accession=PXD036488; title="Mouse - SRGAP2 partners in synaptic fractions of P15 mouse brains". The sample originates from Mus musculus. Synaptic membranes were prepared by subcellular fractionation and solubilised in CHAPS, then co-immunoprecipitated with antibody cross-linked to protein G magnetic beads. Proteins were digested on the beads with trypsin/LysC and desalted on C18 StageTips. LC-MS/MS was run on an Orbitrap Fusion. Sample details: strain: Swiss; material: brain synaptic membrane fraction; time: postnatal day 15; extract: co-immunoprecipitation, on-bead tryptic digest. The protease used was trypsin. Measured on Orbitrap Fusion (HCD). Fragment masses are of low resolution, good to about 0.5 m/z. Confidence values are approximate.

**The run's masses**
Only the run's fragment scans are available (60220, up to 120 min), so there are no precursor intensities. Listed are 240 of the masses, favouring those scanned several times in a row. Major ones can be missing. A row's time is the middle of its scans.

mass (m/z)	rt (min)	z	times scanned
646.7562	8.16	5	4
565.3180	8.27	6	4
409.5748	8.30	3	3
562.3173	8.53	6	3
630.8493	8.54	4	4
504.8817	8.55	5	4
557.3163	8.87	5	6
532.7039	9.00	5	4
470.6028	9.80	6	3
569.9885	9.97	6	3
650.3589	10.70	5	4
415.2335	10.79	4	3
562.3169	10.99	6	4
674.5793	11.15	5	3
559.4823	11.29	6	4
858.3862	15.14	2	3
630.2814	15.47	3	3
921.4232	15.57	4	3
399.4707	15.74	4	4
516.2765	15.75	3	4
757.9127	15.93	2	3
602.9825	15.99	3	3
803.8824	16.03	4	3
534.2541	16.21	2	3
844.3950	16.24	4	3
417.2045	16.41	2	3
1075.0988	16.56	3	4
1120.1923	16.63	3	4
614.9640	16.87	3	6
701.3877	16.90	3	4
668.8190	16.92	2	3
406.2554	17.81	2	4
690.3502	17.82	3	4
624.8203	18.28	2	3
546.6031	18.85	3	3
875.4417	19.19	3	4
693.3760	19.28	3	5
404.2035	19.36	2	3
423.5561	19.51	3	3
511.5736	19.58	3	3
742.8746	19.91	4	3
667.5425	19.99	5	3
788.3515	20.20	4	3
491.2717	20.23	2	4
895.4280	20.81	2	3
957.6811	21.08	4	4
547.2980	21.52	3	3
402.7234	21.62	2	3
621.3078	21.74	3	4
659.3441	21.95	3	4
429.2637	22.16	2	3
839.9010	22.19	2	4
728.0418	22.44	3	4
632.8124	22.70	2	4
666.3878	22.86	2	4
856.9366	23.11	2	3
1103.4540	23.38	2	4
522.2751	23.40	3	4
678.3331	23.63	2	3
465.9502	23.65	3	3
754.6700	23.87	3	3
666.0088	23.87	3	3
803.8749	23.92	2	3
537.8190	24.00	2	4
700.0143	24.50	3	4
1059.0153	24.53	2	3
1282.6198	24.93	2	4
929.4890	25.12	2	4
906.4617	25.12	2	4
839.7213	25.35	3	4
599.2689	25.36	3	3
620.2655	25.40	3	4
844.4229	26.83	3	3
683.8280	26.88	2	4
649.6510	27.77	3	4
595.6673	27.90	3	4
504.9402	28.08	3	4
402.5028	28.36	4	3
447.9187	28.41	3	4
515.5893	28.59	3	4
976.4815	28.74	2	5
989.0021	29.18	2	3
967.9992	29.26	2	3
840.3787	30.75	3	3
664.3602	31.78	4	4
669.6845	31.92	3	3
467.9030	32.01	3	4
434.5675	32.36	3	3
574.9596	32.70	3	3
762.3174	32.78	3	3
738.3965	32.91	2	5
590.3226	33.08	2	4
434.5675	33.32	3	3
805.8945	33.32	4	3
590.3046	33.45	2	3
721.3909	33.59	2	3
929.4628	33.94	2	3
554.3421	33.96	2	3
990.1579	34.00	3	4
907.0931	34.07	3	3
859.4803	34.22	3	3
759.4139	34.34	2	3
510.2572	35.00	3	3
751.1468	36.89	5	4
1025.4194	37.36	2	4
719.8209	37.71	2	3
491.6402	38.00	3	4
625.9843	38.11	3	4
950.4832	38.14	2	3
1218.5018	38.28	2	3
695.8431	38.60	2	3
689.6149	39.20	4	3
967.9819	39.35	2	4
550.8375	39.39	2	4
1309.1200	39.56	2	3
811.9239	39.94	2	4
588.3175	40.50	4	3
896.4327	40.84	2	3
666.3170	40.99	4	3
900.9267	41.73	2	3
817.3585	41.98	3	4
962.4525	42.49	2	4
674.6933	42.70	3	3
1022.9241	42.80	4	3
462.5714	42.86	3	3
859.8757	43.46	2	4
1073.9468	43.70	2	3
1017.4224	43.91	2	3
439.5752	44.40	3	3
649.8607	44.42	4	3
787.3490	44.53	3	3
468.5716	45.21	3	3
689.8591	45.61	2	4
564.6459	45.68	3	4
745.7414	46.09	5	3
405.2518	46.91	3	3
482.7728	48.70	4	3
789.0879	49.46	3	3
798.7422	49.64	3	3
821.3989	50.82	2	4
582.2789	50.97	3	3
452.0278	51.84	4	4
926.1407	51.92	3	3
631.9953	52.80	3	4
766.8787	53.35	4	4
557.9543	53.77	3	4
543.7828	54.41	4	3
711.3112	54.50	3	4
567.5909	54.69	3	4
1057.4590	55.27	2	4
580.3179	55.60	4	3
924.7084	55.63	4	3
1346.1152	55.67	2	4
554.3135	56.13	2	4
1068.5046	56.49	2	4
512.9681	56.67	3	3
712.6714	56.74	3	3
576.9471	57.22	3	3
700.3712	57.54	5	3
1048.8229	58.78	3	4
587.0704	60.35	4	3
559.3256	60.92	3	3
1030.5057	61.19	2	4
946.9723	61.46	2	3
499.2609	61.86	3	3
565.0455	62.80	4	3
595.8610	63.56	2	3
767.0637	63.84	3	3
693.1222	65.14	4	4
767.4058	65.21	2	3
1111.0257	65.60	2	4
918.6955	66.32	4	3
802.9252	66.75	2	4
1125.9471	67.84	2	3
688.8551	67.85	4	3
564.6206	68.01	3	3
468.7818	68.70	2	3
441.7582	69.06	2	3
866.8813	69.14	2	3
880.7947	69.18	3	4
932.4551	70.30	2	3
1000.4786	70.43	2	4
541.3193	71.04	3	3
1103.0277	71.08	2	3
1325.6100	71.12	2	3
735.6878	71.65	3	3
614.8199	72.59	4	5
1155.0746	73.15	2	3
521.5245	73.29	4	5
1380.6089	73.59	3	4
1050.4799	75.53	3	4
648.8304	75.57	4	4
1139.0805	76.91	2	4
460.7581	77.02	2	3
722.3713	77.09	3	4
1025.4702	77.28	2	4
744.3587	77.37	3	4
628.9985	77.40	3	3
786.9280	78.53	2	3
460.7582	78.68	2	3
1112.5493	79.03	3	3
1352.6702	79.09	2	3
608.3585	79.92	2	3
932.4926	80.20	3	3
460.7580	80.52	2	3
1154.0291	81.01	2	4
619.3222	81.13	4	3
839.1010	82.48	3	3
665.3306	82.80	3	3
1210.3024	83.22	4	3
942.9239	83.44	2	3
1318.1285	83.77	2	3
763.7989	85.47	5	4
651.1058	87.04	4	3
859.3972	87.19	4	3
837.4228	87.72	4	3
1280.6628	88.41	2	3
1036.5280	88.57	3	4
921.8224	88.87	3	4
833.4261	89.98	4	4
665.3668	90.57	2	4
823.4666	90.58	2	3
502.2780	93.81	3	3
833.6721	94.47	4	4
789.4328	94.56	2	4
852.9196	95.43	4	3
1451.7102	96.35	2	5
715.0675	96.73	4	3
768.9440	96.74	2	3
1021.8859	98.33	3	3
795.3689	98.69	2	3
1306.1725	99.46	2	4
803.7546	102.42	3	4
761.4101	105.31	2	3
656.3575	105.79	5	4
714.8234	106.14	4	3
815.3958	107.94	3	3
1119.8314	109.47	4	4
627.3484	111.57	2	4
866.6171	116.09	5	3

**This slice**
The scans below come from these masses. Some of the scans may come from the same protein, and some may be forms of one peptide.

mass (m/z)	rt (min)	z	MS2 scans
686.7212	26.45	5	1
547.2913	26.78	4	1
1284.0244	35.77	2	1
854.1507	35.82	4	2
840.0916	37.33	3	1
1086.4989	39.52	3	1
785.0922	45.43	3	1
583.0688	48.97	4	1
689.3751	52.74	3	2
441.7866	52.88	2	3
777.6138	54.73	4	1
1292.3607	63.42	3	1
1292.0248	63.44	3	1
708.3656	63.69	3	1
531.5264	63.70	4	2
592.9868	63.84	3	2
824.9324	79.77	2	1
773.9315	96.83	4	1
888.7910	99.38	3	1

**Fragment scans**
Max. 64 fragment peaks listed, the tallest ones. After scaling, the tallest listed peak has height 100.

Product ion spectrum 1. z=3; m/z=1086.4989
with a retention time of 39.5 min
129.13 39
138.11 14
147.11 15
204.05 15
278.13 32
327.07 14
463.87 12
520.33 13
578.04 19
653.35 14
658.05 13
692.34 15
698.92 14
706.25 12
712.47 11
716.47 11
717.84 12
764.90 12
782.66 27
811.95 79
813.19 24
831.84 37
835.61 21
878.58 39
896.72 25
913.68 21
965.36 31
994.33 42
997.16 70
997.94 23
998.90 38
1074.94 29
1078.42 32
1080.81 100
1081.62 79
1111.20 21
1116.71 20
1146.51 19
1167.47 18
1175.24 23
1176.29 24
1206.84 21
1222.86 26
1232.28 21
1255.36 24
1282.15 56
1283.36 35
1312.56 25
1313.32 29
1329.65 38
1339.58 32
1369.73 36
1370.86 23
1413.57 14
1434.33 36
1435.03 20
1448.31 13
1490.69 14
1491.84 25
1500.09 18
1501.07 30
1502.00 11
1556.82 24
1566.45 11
Suggested sequence: ASTPYNHHGSRDSGPPPSTVSEAEFEEIMK
Estimated confidence: fairly confident
Source protein: Cleavage and polyadenylation specificity factor subunit 7 (Cpsf7, Q8BTV2)
Labelled peaks: 129.13 y1-H2O | 147.11 y1 | 278.13 y2 | 520.33 y4 or b5 | 782.66 b15^2 | 831.84 b16^2 | 913.68 y25^3 or b26^3 | 965.36 b9 | 994.33 b28^3 | 1080.81 prec-H2O^3 | 1312.56 y24^2 | 1369.73 y25^2 or b26^2 | 1434.33 b27^2 | 1490.69 b28^2 or y27-H2O^2 | 1500.09 y27^2

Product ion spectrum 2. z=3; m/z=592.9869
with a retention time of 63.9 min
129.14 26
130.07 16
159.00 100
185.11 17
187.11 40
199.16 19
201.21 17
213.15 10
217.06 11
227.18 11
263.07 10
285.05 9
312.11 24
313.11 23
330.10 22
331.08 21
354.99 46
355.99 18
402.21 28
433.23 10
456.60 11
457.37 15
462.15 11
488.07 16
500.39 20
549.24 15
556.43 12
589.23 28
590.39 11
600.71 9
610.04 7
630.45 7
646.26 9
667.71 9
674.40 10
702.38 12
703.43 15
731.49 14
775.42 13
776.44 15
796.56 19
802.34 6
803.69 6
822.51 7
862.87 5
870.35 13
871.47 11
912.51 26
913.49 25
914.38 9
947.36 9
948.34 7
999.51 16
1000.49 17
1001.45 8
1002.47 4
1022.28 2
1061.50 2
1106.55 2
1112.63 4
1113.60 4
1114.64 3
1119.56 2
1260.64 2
Suggested sequence: SVEDSFLSPIISQARK
Estimated confidence: confident
Source protein: Tau-tubulin kinase 2 (Ttbk2, Q3UVR3)
Labelled peaks: 129.14 y1-H2O | 159.00 a2 | 187.11 b2 | 433.23 b8^2 | 456.60 y8^2 | 488.07 y13^3 | 500.39 y9^2 | 589.23 y5 | 590.39 y5 iso1 | 630.45 y11^2 | 702.38 y6 | 731.49 y13^2 | 912.51 y8 | 999.51 y9 | 1112.63 y10

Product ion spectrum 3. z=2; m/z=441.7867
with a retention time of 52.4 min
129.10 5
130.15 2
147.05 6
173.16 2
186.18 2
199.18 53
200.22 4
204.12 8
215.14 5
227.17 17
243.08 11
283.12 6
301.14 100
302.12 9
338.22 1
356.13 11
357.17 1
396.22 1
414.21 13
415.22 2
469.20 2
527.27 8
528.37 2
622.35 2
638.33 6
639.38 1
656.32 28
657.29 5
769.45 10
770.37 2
Suggested sequence: LLELLPGK
Estimated confidence: confident
Source protein: Cleavage and polyadenylation specificity factor subunit 7 (Cpsf7, Q8BTV2)
Labelled peaks: 129.10 y1-H2O | 147.05 y1 | 186.18 y2-H2O | 199.18 a2 | 204.12 y2 | 227.17 b2 | 283.12 y3-H2O | 301.14 y3 | 356.13 b3 | 357.17 b3 iso1 | 414.21 y4 | 415.22 y4 iso1 | 469.20 b4 | 527.27 y5 | 528.37 y5 iso1 | 638.33 y6-H2O | 656.32 y6 | 657.29 y6 iso1 | 769.45 y7 | 770.37 y7 iso1

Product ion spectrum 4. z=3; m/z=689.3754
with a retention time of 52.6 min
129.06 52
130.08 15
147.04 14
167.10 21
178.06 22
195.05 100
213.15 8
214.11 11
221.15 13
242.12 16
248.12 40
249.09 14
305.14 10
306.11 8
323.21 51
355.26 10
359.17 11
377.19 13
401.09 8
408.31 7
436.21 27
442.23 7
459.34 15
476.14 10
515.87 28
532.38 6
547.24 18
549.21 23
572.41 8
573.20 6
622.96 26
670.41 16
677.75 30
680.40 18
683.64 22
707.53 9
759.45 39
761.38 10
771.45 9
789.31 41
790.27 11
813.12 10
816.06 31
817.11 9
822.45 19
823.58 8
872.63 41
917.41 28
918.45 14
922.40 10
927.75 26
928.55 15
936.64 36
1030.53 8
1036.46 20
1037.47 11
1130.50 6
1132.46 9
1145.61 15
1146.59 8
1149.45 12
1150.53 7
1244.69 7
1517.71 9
Suggested sequence: GHQLLSADVDIKELAVETK
Estimated confidence: confident
Source protein: Vesicle-fusing ATPase (Nsf, P46460)
Labelled peaks: 129.06 y1-H2O | 147.04 y1 | 167.10 a2 | 195.05 b2 | 248.12 y2 | 305.14 b3-H2O | 323.21 b3 | 359.17 y3-H2O | 377.19 y3 | 408.31 a4 | 436.21 b4 | 459.34 y8^2 | 476.14 y4 | 515.87 y9^2 | 532.38 b5-NH3 | 547.24 y5 | 549.21 b5 | 622.96 y11^2 | 670.41 y18^3 | 680.40 y12^2 | 683.64 prec-H2O^3 | 759.45 y14^2 | 771.45 y7-H2O | 789.31 y7 | 790.27 y7 iso1 | 816.06 y15^2 | 822.45 b8 | 823.58 b8 iso1 | 872.63 y16^2 | 917.41 y8 | 918.45 y8 iso1 | 936.64 y17^2 | 1030.53 y9 | 1036.46 b10 | 1037.47 b10 iso1 | 1145.61 y10 | 1146.59 y10 iso1 | 1149.45 b11 | 1150.53 b11 iso1 | 1244.69 y11 | 1517.71 y14

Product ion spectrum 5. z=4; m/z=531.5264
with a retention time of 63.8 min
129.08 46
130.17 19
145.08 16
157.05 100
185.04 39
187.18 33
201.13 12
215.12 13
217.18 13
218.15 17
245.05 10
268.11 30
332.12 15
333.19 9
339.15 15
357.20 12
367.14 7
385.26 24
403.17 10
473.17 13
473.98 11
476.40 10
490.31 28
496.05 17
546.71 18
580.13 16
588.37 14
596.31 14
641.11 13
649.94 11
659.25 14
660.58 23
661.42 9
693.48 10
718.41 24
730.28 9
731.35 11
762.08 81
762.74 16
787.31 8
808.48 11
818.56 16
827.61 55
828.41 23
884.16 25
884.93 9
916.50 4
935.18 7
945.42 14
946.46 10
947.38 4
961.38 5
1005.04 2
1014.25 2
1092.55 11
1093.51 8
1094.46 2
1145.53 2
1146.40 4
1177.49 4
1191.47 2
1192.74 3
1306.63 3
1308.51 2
Suggested sequence: AIATLMSDEVFHDIAYKAK
Estimated confidence: confident
Source protein: Electrogenic sodium bicarbonate cotransporter 1 (Slc4a4, O88343)
Labelled peaks: 129.08 y1-H2O | 157.05 a2 | 185.04 b2 | 201.13 y2-NH3 | 218.15 y2 | 339.15 b4-H2O | 357.20 b4 | 546.71 y9^2 | 580.13 y5 | 596.31 y10^2 | 660.58 y11^2 | 693.48 y6 | 718.41 y12^2 | 762.08 y13^2 | 808.48 y7 | 818.56 y14-H2O^2 | 827.61 y14^2 | 884.16 y15^2 | 945.42 y8 | 946.46 y8 iso1 | 1092.55 y9 | 1093.51 y9 iso1 | 1191.47 y10

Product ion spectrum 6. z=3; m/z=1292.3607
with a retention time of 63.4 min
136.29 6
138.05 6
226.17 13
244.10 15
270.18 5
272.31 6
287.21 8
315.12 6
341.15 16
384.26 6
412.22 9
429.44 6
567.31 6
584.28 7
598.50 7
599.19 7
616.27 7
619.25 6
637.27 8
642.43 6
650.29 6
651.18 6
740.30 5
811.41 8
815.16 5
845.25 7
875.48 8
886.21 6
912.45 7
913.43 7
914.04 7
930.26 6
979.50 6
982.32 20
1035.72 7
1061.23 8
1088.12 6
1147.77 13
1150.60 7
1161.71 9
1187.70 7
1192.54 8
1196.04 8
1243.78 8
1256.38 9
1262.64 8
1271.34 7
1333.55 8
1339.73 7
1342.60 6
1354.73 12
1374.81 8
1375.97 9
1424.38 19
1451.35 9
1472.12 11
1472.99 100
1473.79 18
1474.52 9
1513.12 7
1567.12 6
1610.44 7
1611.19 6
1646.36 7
Suggested sequence: ATAAPTAASSTPPPEGATPQPGVHN[Deamidated]LPVPTLFGTVKPAPK at M+1
Estimated confidence: fairly confident
Source protein: Zinc finger CCCH domain-containing protein 4 (Zc3h4, Q6ZPZ3)
Labelled peaks: 226.17 b3-H2O or y2-H2O | 244.10 y2 or b3 | 412.22 y4 or b5 | 584.28 b7 | 637.27 b8-H2O | 811.41 b10-H2O | 912.45 b11-H2O | 982.32 y29^3 | 1035.72 y20^2 | 1262.64 y25^2 | 1354.73 y13 | 1375.97 y27^2 | 1424.38 y28^2 | 1472.99 y29^2 | 1610.44 y32^2 | 1646.36 y33^2

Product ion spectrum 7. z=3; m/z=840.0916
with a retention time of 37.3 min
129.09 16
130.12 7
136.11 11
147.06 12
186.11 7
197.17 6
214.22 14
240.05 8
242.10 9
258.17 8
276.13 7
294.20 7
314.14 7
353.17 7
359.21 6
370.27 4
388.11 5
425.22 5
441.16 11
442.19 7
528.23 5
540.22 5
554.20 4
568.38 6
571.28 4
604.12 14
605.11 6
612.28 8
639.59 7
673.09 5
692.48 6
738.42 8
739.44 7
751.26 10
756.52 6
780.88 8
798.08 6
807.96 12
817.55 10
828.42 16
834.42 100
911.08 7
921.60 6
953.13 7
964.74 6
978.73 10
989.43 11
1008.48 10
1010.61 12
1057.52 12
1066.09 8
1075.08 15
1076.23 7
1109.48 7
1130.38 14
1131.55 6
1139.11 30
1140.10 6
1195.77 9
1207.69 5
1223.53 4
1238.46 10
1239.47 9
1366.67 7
Suggested sequence: QLQEDAARLQAAYAGDKADDIQK
Estimated confidence: confident
Source protein: Spectrin beta chain, non-erythrocytic 1 (Sptbn1, Q62261)
Labelled peaks: 129.09 y1-H2O | 136.11 immonium Y | 147.06 y1 | 214.22 a2 | 242.10 b2 | 258.17 y2-NH3 | 353.17 b3-NH3 | 388.11 y3 | 817.55 y7 | 834.42 prec-H2O^3 | 953.13 y18^2 | 989.43 y9 | 1008.48 b19^2 or b9-NH3 | 1010.61 y19^2 | 1075.08 y20^2 | 1130.38 y21-H2O^2 or y21-NH3^2 | 1139.11 y21^2 | 1195.77 y22^2 | 1223.53 y11

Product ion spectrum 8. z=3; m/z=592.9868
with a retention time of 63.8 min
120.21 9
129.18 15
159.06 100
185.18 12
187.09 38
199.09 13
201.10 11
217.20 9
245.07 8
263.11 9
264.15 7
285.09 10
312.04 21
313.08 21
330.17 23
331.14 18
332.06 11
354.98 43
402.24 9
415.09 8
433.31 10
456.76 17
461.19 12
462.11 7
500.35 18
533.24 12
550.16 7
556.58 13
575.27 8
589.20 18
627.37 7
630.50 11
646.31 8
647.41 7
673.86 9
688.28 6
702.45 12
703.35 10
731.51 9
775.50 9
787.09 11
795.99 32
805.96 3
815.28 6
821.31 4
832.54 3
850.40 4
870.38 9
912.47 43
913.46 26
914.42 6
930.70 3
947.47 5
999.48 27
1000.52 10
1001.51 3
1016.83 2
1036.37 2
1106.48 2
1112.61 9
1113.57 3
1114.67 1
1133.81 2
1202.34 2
Same precursor as scan 2 and at about the same time. Recurring here: that scan's y5, y8, y8^2, y9, y9^2, y10, y11^2 and y13^2.
Suggested sequence: SVEDSFLSPIISQARK
Estimated confidence: confident
Source protein: Tau-tubulin kinase 2 (Ttbk2, Q3UVR3)
Labelled peaks: 120.21 immonium F | 159.06 a2 | 187.09 b2 | 285.09 y2-H2O | 433.31 b8^2 | 456.76 y8^2 | 500.35 y9^2 | 556.58 y10^2 | 589.20 y5 | 630.50 y11^2 | 673.86 y12^2 | 702.45 y6 or b13^2 | 731.51 y13^2 | 787.09 y14-H2O^2 | 795.99 y14^2 | 815.28 y7 | 912.47 y8 | 913.46 y8 iso1 | 999.48 y9 | 1000.52 y9 iso1 | 1112.61 y10 | 1113.57 y10 iso1

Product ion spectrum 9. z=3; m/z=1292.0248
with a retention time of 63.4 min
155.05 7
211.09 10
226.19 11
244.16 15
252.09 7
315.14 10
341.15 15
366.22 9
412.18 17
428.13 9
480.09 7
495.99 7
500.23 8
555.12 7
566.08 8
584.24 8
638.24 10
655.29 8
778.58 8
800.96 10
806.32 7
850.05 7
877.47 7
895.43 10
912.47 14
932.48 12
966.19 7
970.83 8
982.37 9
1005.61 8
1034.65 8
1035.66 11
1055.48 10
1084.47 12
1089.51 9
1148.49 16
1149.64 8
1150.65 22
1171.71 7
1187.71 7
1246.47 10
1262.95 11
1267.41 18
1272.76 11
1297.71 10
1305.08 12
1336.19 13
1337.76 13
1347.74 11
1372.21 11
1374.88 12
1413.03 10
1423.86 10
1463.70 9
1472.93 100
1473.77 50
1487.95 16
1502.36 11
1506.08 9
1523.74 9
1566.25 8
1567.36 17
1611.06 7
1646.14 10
Suggested sequence: ATAAPTAASSTPPPEGATPQPGVHN[Deamidated]LPVPTLFGTVKPAPK
Estimated confidence: tentative
Close rivals: ATAAPTAASSTPPPEGATPQPGVHNLPVPTLFGTVKPAPK at M+1 [doubtful]
Deamidation and a 13C precursor both add about 1 Da.
Source protein: Zinc finger CCCH domain-containing protein 4 (Zc3h4, Q6ZPZ3), if the peptide is right
Labelled peaks, taking the likeliest candidate: 155.05 b2-H2O | 226.19 b3-H2O or y2-H2O | 244.16 y2 or b3 | 315.14 y3 or b4 | 412.18 y4 or b5 | 584.24 b7 | 655.29 b8 | 912.47 b11-H2O | 970.83 b22-H2O^2 | 982.37 y29^3 | 1035.66 y20^2 | 1089.51 b24-NH3^2 or b24-H2O^2 | 1148.49 y22^2 | 1262.95 y25^2 | 1337.76 y13-NH3 | 1472.93 y29^2 | 1523.74 y30^2 | 1646.14 y33^2

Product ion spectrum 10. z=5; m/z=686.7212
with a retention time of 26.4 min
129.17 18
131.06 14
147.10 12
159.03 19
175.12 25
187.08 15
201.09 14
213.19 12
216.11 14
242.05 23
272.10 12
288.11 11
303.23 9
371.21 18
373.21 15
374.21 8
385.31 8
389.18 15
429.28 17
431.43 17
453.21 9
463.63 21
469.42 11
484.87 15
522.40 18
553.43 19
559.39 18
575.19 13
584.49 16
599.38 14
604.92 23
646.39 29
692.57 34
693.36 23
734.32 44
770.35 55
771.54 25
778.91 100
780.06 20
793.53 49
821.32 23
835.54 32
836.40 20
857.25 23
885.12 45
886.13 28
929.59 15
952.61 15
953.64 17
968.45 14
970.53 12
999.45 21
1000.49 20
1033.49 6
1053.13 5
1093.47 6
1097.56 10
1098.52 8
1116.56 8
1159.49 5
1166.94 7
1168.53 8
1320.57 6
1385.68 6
Suggested sequence: ASTPYNHHGSRDSGPPPSTVSEAEFEEIM[Oxidation]KR
Estimated confidence: confident
Source protein: Cleavage and polyadenylation specificity factor subunit 7 (Cpsf7, Q8BTV2)
Labelled peaks: 131.06 a2 | 159.03 b2 | 175.12 y1 | 242.05 b3-H2O | 303.23 y2 | 484.87 y7^2 | 522.40 b15^3 | 604.92 b11^2 | 692.57 y5 | 734.32 b14^2 | 793.53 y21^3 | 821.32 y6 | 835.54 y23-H2O^3 | 885.12 y15^2 | 968.45 y7 | 1097.56 y8 | 1098.52 y8 iso1 | 1166.94 b23^2 | 1168.53 y9

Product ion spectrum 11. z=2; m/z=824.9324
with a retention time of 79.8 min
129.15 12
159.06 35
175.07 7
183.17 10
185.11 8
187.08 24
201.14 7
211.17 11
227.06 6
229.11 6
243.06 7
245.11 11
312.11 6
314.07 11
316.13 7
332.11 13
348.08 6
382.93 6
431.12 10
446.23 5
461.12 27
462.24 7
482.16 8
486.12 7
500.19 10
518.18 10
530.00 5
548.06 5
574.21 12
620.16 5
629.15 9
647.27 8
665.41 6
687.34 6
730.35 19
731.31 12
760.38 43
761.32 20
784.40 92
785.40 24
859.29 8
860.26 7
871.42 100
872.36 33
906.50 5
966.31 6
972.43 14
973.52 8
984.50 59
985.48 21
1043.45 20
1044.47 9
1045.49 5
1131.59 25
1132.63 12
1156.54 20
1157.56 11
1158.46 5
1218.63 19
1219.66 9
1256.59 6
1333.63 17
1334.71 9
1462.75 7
Against scan 8, the neutral mass is about 128.09 Da lighter. Shared peaks include scan 8's b2. Shifted by that mass: that scan's y5 to 461.12 (y4 here), y7 to 687.34 (y6 here), y8 to 784.40 (y7 here), y9 to 871.42 (y8 here), y10 to 984.50 (y9 here).
Suggested sequence: SVEDSFLSPIISQAR
Estimated confidence: confident
Source protein: Tau-tubulin kinase 2 (Ttbk2, Q3UVR3)
Labelled peaks: 159.06 a2 | 175.07 y1 | 187.08 b2 | 229.11 y2-NH3 | 316.13 b3 | 431.12 b4 | 461.12 y4 | 462.24 y4 iso1 | 500.19 b5-H2O | 518.18 b5 | 574.21 y5 | 647.27 b6-H2O | 687.34 y6 | 760.38 b7-H2O | 761.32 b7-H2O iso1 | 784.40 y7 | 785.40 y7 iso1 | 871.42 y8 | 872.36 y8 iso1 | 984.50 y9 | 985.48 y9 iso1 | 1131.59 y10 | 1132.63 y10 iso1 | 1218.63 y11 | 1219.66 y11 iso1 | 1333.63 y12 | 1334.71 y12 iso1 | 1462.75 y13

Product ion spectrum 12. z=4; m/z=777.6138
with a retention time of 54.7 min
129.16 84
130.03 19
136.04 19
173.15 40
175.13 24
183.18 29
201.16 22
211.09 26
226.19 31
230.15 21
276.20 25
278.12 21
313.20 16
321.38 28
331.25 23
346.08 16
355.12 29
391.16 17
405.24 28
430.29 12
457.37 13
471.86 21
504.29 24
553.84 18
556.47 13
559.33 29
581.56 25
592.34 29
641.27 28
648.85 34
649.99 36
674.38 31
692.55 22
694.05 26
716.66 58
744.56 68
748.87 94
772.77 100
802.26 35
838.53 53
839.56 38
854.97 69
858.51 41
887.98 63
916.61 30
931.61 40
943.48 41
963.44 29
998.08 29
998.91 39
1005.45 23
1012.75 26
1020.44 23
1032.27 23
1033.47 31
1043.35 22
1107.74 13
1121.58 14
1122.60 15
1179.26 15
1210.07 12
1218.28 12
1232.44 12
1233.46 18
Suggested sequence: CPTDELSLSNCAVVNEKDFQ[Deamidated]SGQHVMVR
Estimated confidence: doubtful
Close rivals: CPTDELSLSNCAVVN[Deamidated]EKDFQSGQHVMVR [doubtful]; CPTDELSLSNCAVVNEKDFQSGQ[Deamidated]HVMVR [doubtful]
The site of the modification is ambiguous.
Source protein: Vesicle-fusing ATPase (Nsf, P46460)
Labelled peaks, taking the likeliest candidate: 173.15 a2 | 175.13 y1 | 201.16 b2 | 321.38 y5^2 | 405.24 y3 | 457.37 y8^2 | 504.29 y4 | 592.34 y15^3 | 641.27 y5 or b6-H2O | 838.53 y14^2 or b16^2 | 854.97 y23^3 | 887.98 y15^2 | 1033.47 b19^2 | 1043.35 b10-NH3

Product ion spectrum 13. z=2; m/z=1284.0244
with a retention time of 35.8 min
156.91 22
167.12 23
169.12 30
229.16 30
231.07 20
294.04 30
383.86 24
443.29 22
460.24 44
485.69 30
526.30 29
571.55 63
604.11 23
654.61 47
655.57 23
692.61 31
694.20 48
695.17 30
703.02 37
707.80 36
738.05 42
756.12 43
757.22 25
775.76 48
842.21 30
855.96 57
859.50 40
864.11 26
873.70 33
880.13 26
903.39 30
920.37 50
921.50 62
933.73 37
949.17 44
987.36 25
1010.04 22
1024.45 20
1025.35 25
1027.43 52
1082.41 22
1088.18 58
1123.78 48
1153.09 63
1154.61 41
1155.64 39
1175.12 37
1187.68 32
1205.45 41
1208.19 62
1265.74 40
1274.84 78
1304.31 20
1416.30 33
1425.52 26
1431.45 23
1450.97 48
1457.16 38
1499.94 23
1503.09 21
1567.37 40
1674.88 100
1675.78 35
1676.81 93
Suggested sequence: RHASSSDDFSDFSDDSDFSPSEK at M+2
Estimated confidence: leaning
Source protein: Zinc finger CCCH domain-containing protein 4 (Zc3h4, Q6ZPZ3), if the peptide is right
Labelled peaks: 294.04 b2 | 460.24 y4 | 694.20 y6 | 1010.04 b18^2 | 1205.45 b11

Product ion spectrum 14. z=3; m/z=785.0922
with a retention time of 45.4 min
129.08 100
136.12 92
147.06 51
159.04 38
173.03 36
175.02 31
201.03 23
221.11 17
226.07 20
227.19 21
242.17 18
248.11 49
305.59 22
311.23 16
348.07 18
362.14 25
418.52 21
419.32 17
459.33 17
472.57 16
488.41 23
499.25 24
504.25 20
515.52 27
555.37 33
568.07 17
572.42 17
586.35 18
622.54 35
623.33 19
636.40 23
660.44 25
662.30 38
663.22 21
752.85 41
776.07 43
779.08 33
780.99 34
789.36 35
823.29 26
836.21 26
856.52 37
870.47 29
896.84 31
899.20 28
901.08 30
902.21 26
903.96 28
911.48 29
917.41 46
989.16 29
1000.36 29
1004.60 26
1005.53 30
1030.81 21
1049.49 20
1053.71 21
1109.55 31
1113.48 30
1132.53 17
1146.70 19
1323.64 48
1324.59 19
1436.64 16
Against scan 4, the neutral mass is about 287.15 Da heavier. The peaks in common include scan 4's y1, y2, y7, y8, y8^2 and y11^2. Moved by the same mass: scan 4's b8 to 1109.55 (b10 here), b10 to 1323.64 (b12 here), b11 to 1436.64 (b13 here).
Suggested sequence: MRGHQLLSADVDIKELAVETK
Estimated confidence: confident
Source protein: Vesicle-fusing ATPase (Nsf, P46460)
Labelled peaks: 129.08 y1-H2O | 147.06 y1 | 173.03 b3^2 | 248.11 y2 | 305.59 b5^2 | 362.14 b6^2 | 459.33 y8^2 | 555.37 b10^2 | 622.54 y11^2 | 660.44 y6 | 662.30 b12^2 | 779.08 prec-H2O^3 | 789.36 y7 | 903.96 b16^2 | 917.41 y8 | 989.16 b18^2 | 1005.53 y18^2 | 1053.71 b19^2 | 1109.55 b10 | 1323.64 b12 | 1324.59 b12 iso1 | 1436.64 b13

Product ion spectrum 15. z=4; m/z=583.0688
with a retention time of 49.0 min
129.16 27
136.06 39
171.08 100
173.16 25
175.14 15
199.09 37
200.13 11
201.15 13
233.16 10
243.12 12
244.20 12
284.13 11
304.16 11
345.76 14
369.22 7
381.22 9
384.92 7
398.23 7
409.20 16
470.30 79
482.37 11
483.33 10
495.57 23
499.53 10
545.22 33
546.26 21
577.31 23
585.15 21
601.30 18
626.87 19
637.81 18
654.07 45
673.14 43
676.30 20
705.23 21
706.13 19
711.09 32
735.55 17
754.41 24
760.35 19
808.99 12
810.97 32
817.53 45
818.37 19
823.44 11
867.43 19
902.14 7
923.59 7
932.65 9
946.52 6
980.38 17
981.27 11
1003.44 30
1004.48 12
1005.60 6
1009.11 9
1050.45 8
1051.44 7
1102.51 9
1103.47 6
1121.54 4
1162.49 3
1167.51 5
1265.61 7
Suggested sequence: VVNGPEILNKYVGESEANIRK
Estimated confidence: confident
Source protein: Vesicle-fusing ATPase (Nsf, P46460)
Labelled peaks: 136.06 immonium Y | 171.08 a2 | 199.09 b2 | 398.23 y3-H2O | 409.20 y7^2 | 601.30 y5 | 654.07 y17^3 | 673.14 y18^3 | 711.09 y19^3 | 754.41 y13^2 | 810.97 y14^2 | 817.53 y7 | 818.37 y7 iso1 | 867.43 y15^2 | 946.52 y8 | 980.38 y17^2 | 1003.44 y9 | 1004.48 y9 iso1 | 1009.11 y18^2 | 1102.51 y10 | 1103.47 y10 iso1 | 1265.61 y11

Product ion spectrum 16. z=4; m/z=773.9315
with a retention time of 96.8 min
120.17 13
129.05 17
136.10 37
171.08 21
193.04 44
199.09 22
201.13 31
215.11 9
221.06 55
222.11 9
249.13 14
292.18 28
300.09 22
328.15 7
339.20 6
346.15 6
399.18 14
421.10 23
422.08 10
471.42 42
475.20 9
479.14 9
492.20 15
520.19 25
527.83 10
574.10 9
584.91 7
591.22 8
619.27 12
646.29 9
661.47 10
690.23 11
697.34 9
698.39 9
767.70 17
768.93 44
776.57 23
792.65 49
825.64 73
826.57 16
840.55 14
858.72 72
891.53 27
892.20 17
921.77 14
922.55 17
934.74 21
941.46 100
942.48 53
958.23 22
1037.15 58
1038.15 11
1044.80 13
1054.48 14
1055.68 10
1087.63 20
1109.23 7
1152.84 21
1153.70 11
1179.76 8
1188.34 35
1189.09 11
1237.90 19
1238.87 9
Suggested sequence: GYAEVVVASENSVHKLLELLPGKVLNGEK
Estimated confidence: fairly confident
Source protein: Cleavage and polyadenylation specificity factor subunit 7 (Cpsf7, Q8BTV2)
Labelled peaks: 129.05 y1-H2O | 136.10 immonium Y | 193.04 a2 | 221.06 b2 | 292.18 b3 | 421.10 b4 | 471.42 y9^2 | 492.20 a5 | 520.19 b5 | 527.83 y10^2 | 619.27 b6 | 768.93 y21^3 | 792.65 y22^3 | 825.64 y23^3 or y15^2 | 858.72 y24^3 | 891.53 y25^3 | 941.46 y9 | 942.48 y9 iso1 | 958.23 y27^3 | 1044.80 y19^2 | 1054.48 y10 | 1109.23 y20^2 | 1152.84 y21^2 | 1188.34 y22^2 | 1237.90 y23^2

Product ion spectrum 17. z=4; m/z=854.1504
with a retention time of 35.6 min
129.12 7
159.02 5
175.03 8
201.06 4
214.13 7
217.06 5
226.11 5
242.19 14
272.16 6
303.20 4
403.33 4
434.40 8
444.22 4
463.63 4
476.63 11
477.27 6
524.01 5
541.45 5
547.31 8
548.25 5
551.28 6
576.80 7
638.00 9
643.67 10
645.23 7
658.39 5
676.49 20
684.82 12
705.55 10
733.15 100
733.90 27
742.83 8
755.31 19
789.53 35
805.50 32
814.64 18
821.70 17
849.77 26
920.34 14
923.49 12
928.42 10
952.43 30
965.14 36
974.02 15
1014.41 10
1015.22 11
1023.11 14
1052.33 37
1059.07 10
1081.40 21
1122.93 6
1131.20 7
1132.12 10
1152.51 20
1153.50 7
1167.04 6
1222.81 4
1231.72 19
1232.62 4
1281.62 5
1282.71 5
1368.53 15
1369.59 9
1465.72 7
Against scan 10, this peptide measures about 16.00 Da lighter. Shared peaks include scan 10's b2, b23^2, y1 and y2. Shifted by that mass, divided by the ion's charge: scan 10's y5 to 676.49, y6 to 805.50, y7 to 952.43, y7^2 to 476.63, y8 to 1081.40.
Suggested sequence: ASTPYNHHGSRDSGPPPSTVSEAEFEEIMKR
Estimated confidence: confident
Source protein: Cleavage and polyadenylation specificity factor subunit 7 (Cpsf7, Q8BTV2)
Labelled peaks: 159.02 b2 | 175.03 y1 | 303.20 y2 | 403.33 y6^2 | 434.40 y3 | 476.63 y7^2 | 541.45 y8^2 | 547.31 y4 | 576.80 y9^2 | 658.39 y5-H2O | 676.49 y5 | 684.82 y11^2 | 805.50 y6 | 849.77 prec-H2O^4 | 923.49 b18^2 | 952.43 y7 | 974.02 b19^2 or y17^2 | 1052.33 b10 | 1081.40 y8 | 1152.51 y9 | 1153.50 y9 iso1 | 1167.04 b23^2 | 1231.72 b24^2 | 1281.62 y10 | 1368.53 y11

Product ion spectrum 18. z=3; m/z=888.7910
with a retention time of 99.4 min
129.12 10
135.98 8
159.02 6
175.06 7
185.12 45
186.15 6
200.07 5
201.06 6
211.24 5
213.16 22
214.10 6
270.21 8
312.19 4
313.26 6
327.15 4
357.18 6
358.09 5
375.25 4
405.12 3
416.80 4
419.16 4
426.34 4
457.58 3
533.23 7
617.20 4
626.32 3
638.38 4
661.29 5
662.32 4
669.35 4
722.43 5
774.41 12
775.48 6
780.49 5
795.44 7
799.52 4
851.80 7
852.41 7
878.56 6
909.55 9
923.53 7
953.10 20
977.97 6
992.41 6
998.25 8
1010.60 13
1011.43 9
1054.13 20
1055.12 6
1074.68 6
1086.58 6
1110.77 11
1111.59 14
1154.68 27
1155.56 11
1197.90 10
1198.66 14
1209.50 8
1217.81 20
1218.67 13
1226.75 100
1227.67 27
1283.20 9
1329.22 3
Suggested sequence: VLGSSNSDSDLFSRLAQILQNGSQK
Estimated confidence: confident
Source protein: Tau-tubulin kinase 2 (Ttbk2, Q3UVR3)
Labelled peaks: 129.12 y1-H2O | 185.12 a2 | 213.16 b2 | 270.21 b3 | 357.18 b4 | 419.16 y4 | 426.34 b5-H2O | 533.23 y5 | 661.29 y6 | 774.41 y7 | 775.48 y7 iso1 | 795.44 y14^2 | 909.55 y16^2 | 953.10 y17^2 | 1010.60 y18^2 | 1054.13 y19^2 | 1086.58 y10 | 1110.77 y20^2 | 1154.68 y21^2 | 1197.90 y22^2 | 1217.81 y23-H2O^2 | 1226.75 y23^2 | 1283.20 y24^2

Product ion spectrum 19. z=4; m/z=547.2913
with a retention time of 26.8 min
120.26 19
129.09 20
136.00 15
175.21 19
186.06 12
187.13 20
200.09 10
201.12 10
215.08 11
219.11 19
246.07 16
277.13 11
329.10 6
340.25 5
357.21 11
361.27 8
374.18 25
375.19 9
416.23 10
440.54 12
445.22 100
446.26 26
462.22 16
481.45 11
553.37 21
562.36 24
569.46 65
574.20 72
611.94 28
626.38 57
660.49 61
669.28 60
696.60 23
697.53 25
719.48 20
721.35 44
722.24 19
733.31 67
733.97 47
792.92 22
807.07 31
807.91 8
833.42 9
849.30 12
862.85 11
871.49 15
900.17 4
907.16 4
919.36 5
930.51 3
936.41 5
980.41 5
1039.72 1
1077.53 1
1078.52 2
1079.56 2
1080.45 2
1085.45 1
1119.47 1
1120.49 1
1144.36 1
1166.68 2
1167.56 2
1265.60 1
Suggested sequence: VDVRPATRQNLSQFEAQAR
Estimated confidence: confident
Source protein: Cleavage and polyadenylation specificity factor subunit 7 (Cpsf7, Q8BTV2)
Labelled peaks: 175.21 y1 | 187.13 a2 | 215.08 b2 | 246.07 y2 | 357.21 y3-NH3 | 361.27 y6^2 or b7-H2O^2 | 374.18 y3 | 375.19 y3 iso1 | 445.22 y4 | 446.26 y4 iso1 | 569.46 b10^2 | 574.20 y5 | 660.49 b12-H2O^2 | 669.28 b12^2 | 696.60 y18^3 | 721.35 y6 | 722.24 y6 iso1 | 733.31 b13^2 | 807.07 b14^2 | 849.30 y7 | 871.49 b15^2 | 907.16 b16^2 | 919.36 y8-NH3 | 936.41 y8

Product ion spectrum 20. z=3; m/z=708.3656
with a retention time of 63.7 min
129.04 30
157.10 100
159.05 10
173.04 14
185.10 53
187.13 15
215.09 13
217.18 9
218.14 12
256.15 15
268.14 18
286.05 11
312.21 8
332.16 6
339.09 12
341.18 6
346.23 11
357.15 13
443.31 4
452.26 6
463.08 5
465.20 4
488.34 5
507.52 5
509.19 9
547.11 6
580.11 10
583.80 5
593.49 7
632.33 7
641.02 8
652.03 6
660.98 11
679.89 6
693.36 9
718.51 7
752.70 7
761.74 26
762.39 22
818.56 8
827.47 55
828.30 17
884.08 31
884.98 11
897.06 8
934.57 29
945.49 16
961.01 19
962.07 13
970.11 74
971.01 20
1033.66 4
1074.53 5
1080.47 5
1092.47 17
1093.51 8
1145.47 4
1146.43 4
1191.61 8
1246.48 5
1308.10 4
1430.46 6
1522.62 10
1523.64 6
Same neutral mass as scan 5, at another charge and at about the same time. The peaks in common include scan 5's y9, y9^2, y10, y11^2, y12^2, y13^2, y14^2 and y15^2.
Suggested sequence: AIATLMSDEVFHDIAYKAK
Estimated confidence: confident
Source protein: Electrogenic sodium bicarbonate cotransporter 1 (Slc4a4, O88343)
Labelled peaks: 129.04 y1-H2O | 157.10 a2 | 185.10 b2 | 218.14 y2 | 256.15 b3 | 339.09 b4-H2O | 346.23 y3 | 357.15 b4 | 452.26 b5-H2O | 509.19 y4 | 547.11 y9^2 | 652.03 y11-H2O^2 | 660.98 y11^2 | 693.36 y6 | 718.51 y12^2 | 761.74 y13^2 | 818.56 y14-H2O^2 | 827.47 y14^2 | 884.08 y15^2 | 934.57 y16^2 | 945.49 y8 | 961.01 y17-H2O^2 | 970.11 y17^2 | 1074.53 y9-H2O | 1092.47 y9 | 1093.51 y9 iso1 | 1191.61 y10 | 1522.62 y13 | 1523.64 y13 iso1

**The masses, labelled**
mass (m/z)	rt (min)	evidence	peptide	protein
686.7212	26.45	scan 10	ASTPYNHHGSRDSGPPPSTVSEAEFEEIM[Oxidation]KR	Cpsf7
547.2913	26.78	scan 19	VDVRPATRQNLSQFEAQAR	Cpsf7
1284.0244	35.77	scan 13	RHASSSDDFSDFSDDSDFSPSEK at M+2 (uncertain)	Zc3h4, if the peptide is right
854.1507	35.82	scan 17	ASTPYNHHGSRDSGPPPSTVSEAEFEEIMKR	Cpsf7
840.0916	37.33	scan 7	QLQEDAARLQAAYAGDKADDIQK	Sptbn1
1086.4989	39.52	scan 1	ASTPYNHHGSRDSGPPPSTVSEAEFEEIMK	Cpsf7
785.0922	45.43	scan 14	MRGHQLLSADVDIKELAVETK	Nsf
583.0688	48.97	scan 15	VVNGPEILNKYVGESEANIRK	Nsf
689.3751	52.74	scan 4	GHQLLSADVDIKELAVETK	Nsf
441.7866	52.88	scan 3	LLELLPGK	Cpsf7
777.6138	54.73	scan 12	CPTDELSLSNCAVVNEKDFQ[Deamidated]SGQHVMVR (site uncertain)	Nsf
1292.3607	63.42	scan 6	ATAAPTAASSTPPPEGATPQPGVHN[Deamidated]LPVPTLFGTVKPAPK at M+1	Zc3h4
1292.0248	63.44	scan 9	ATAAPTAASSTPPPEGATPQPGVHN[Deamidated]LPVPTLFGTVKPAPK (only a guess)	Zc3h4, if the peptide is right
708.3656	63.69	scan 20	AIATLMSDEVFHDIAYKAK	Slc4a4
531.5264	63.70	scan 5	AIATLMSDEVFHDIAYKAK	Slc4a4
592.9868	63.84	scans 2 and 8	SVEDSFLSPIISQARK	Ttbk2
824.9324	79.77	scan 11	SVEDSFLSPIISQAR	Ttbk2
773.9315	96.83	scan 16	GYAEVVVASENSVHKLLELLPGKVLNGEK	Cpsf7
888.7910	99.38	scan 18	VLGSSNSDSDLFSRLAQILQNGSQK	Ttbk2

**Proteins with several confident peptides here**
- Scans 1, 3, 10, 16, 17 and 19: 5 peptides of Cleavage and polyadenylation specificity factor subunit 7 (Cpsf7, Q8BTV2). These scans cover residues 126-173 and 313-343 of its 471 residues.
- Scans 2, 8, 11 and 18: 3 peptides of Tau-tubulin kinase 2 (Ttbk2, Q3UVR3). These scans cover residues 1034-1049 and 1096-1120 of its 1243 residues.
- Scans 4, 12, 14 and 15: 4 peptides of Vesicle-fusing ATPase (Nsf, P46460). These scans cover residues 11-38, 284-304 and 414-434 of its 744 residues.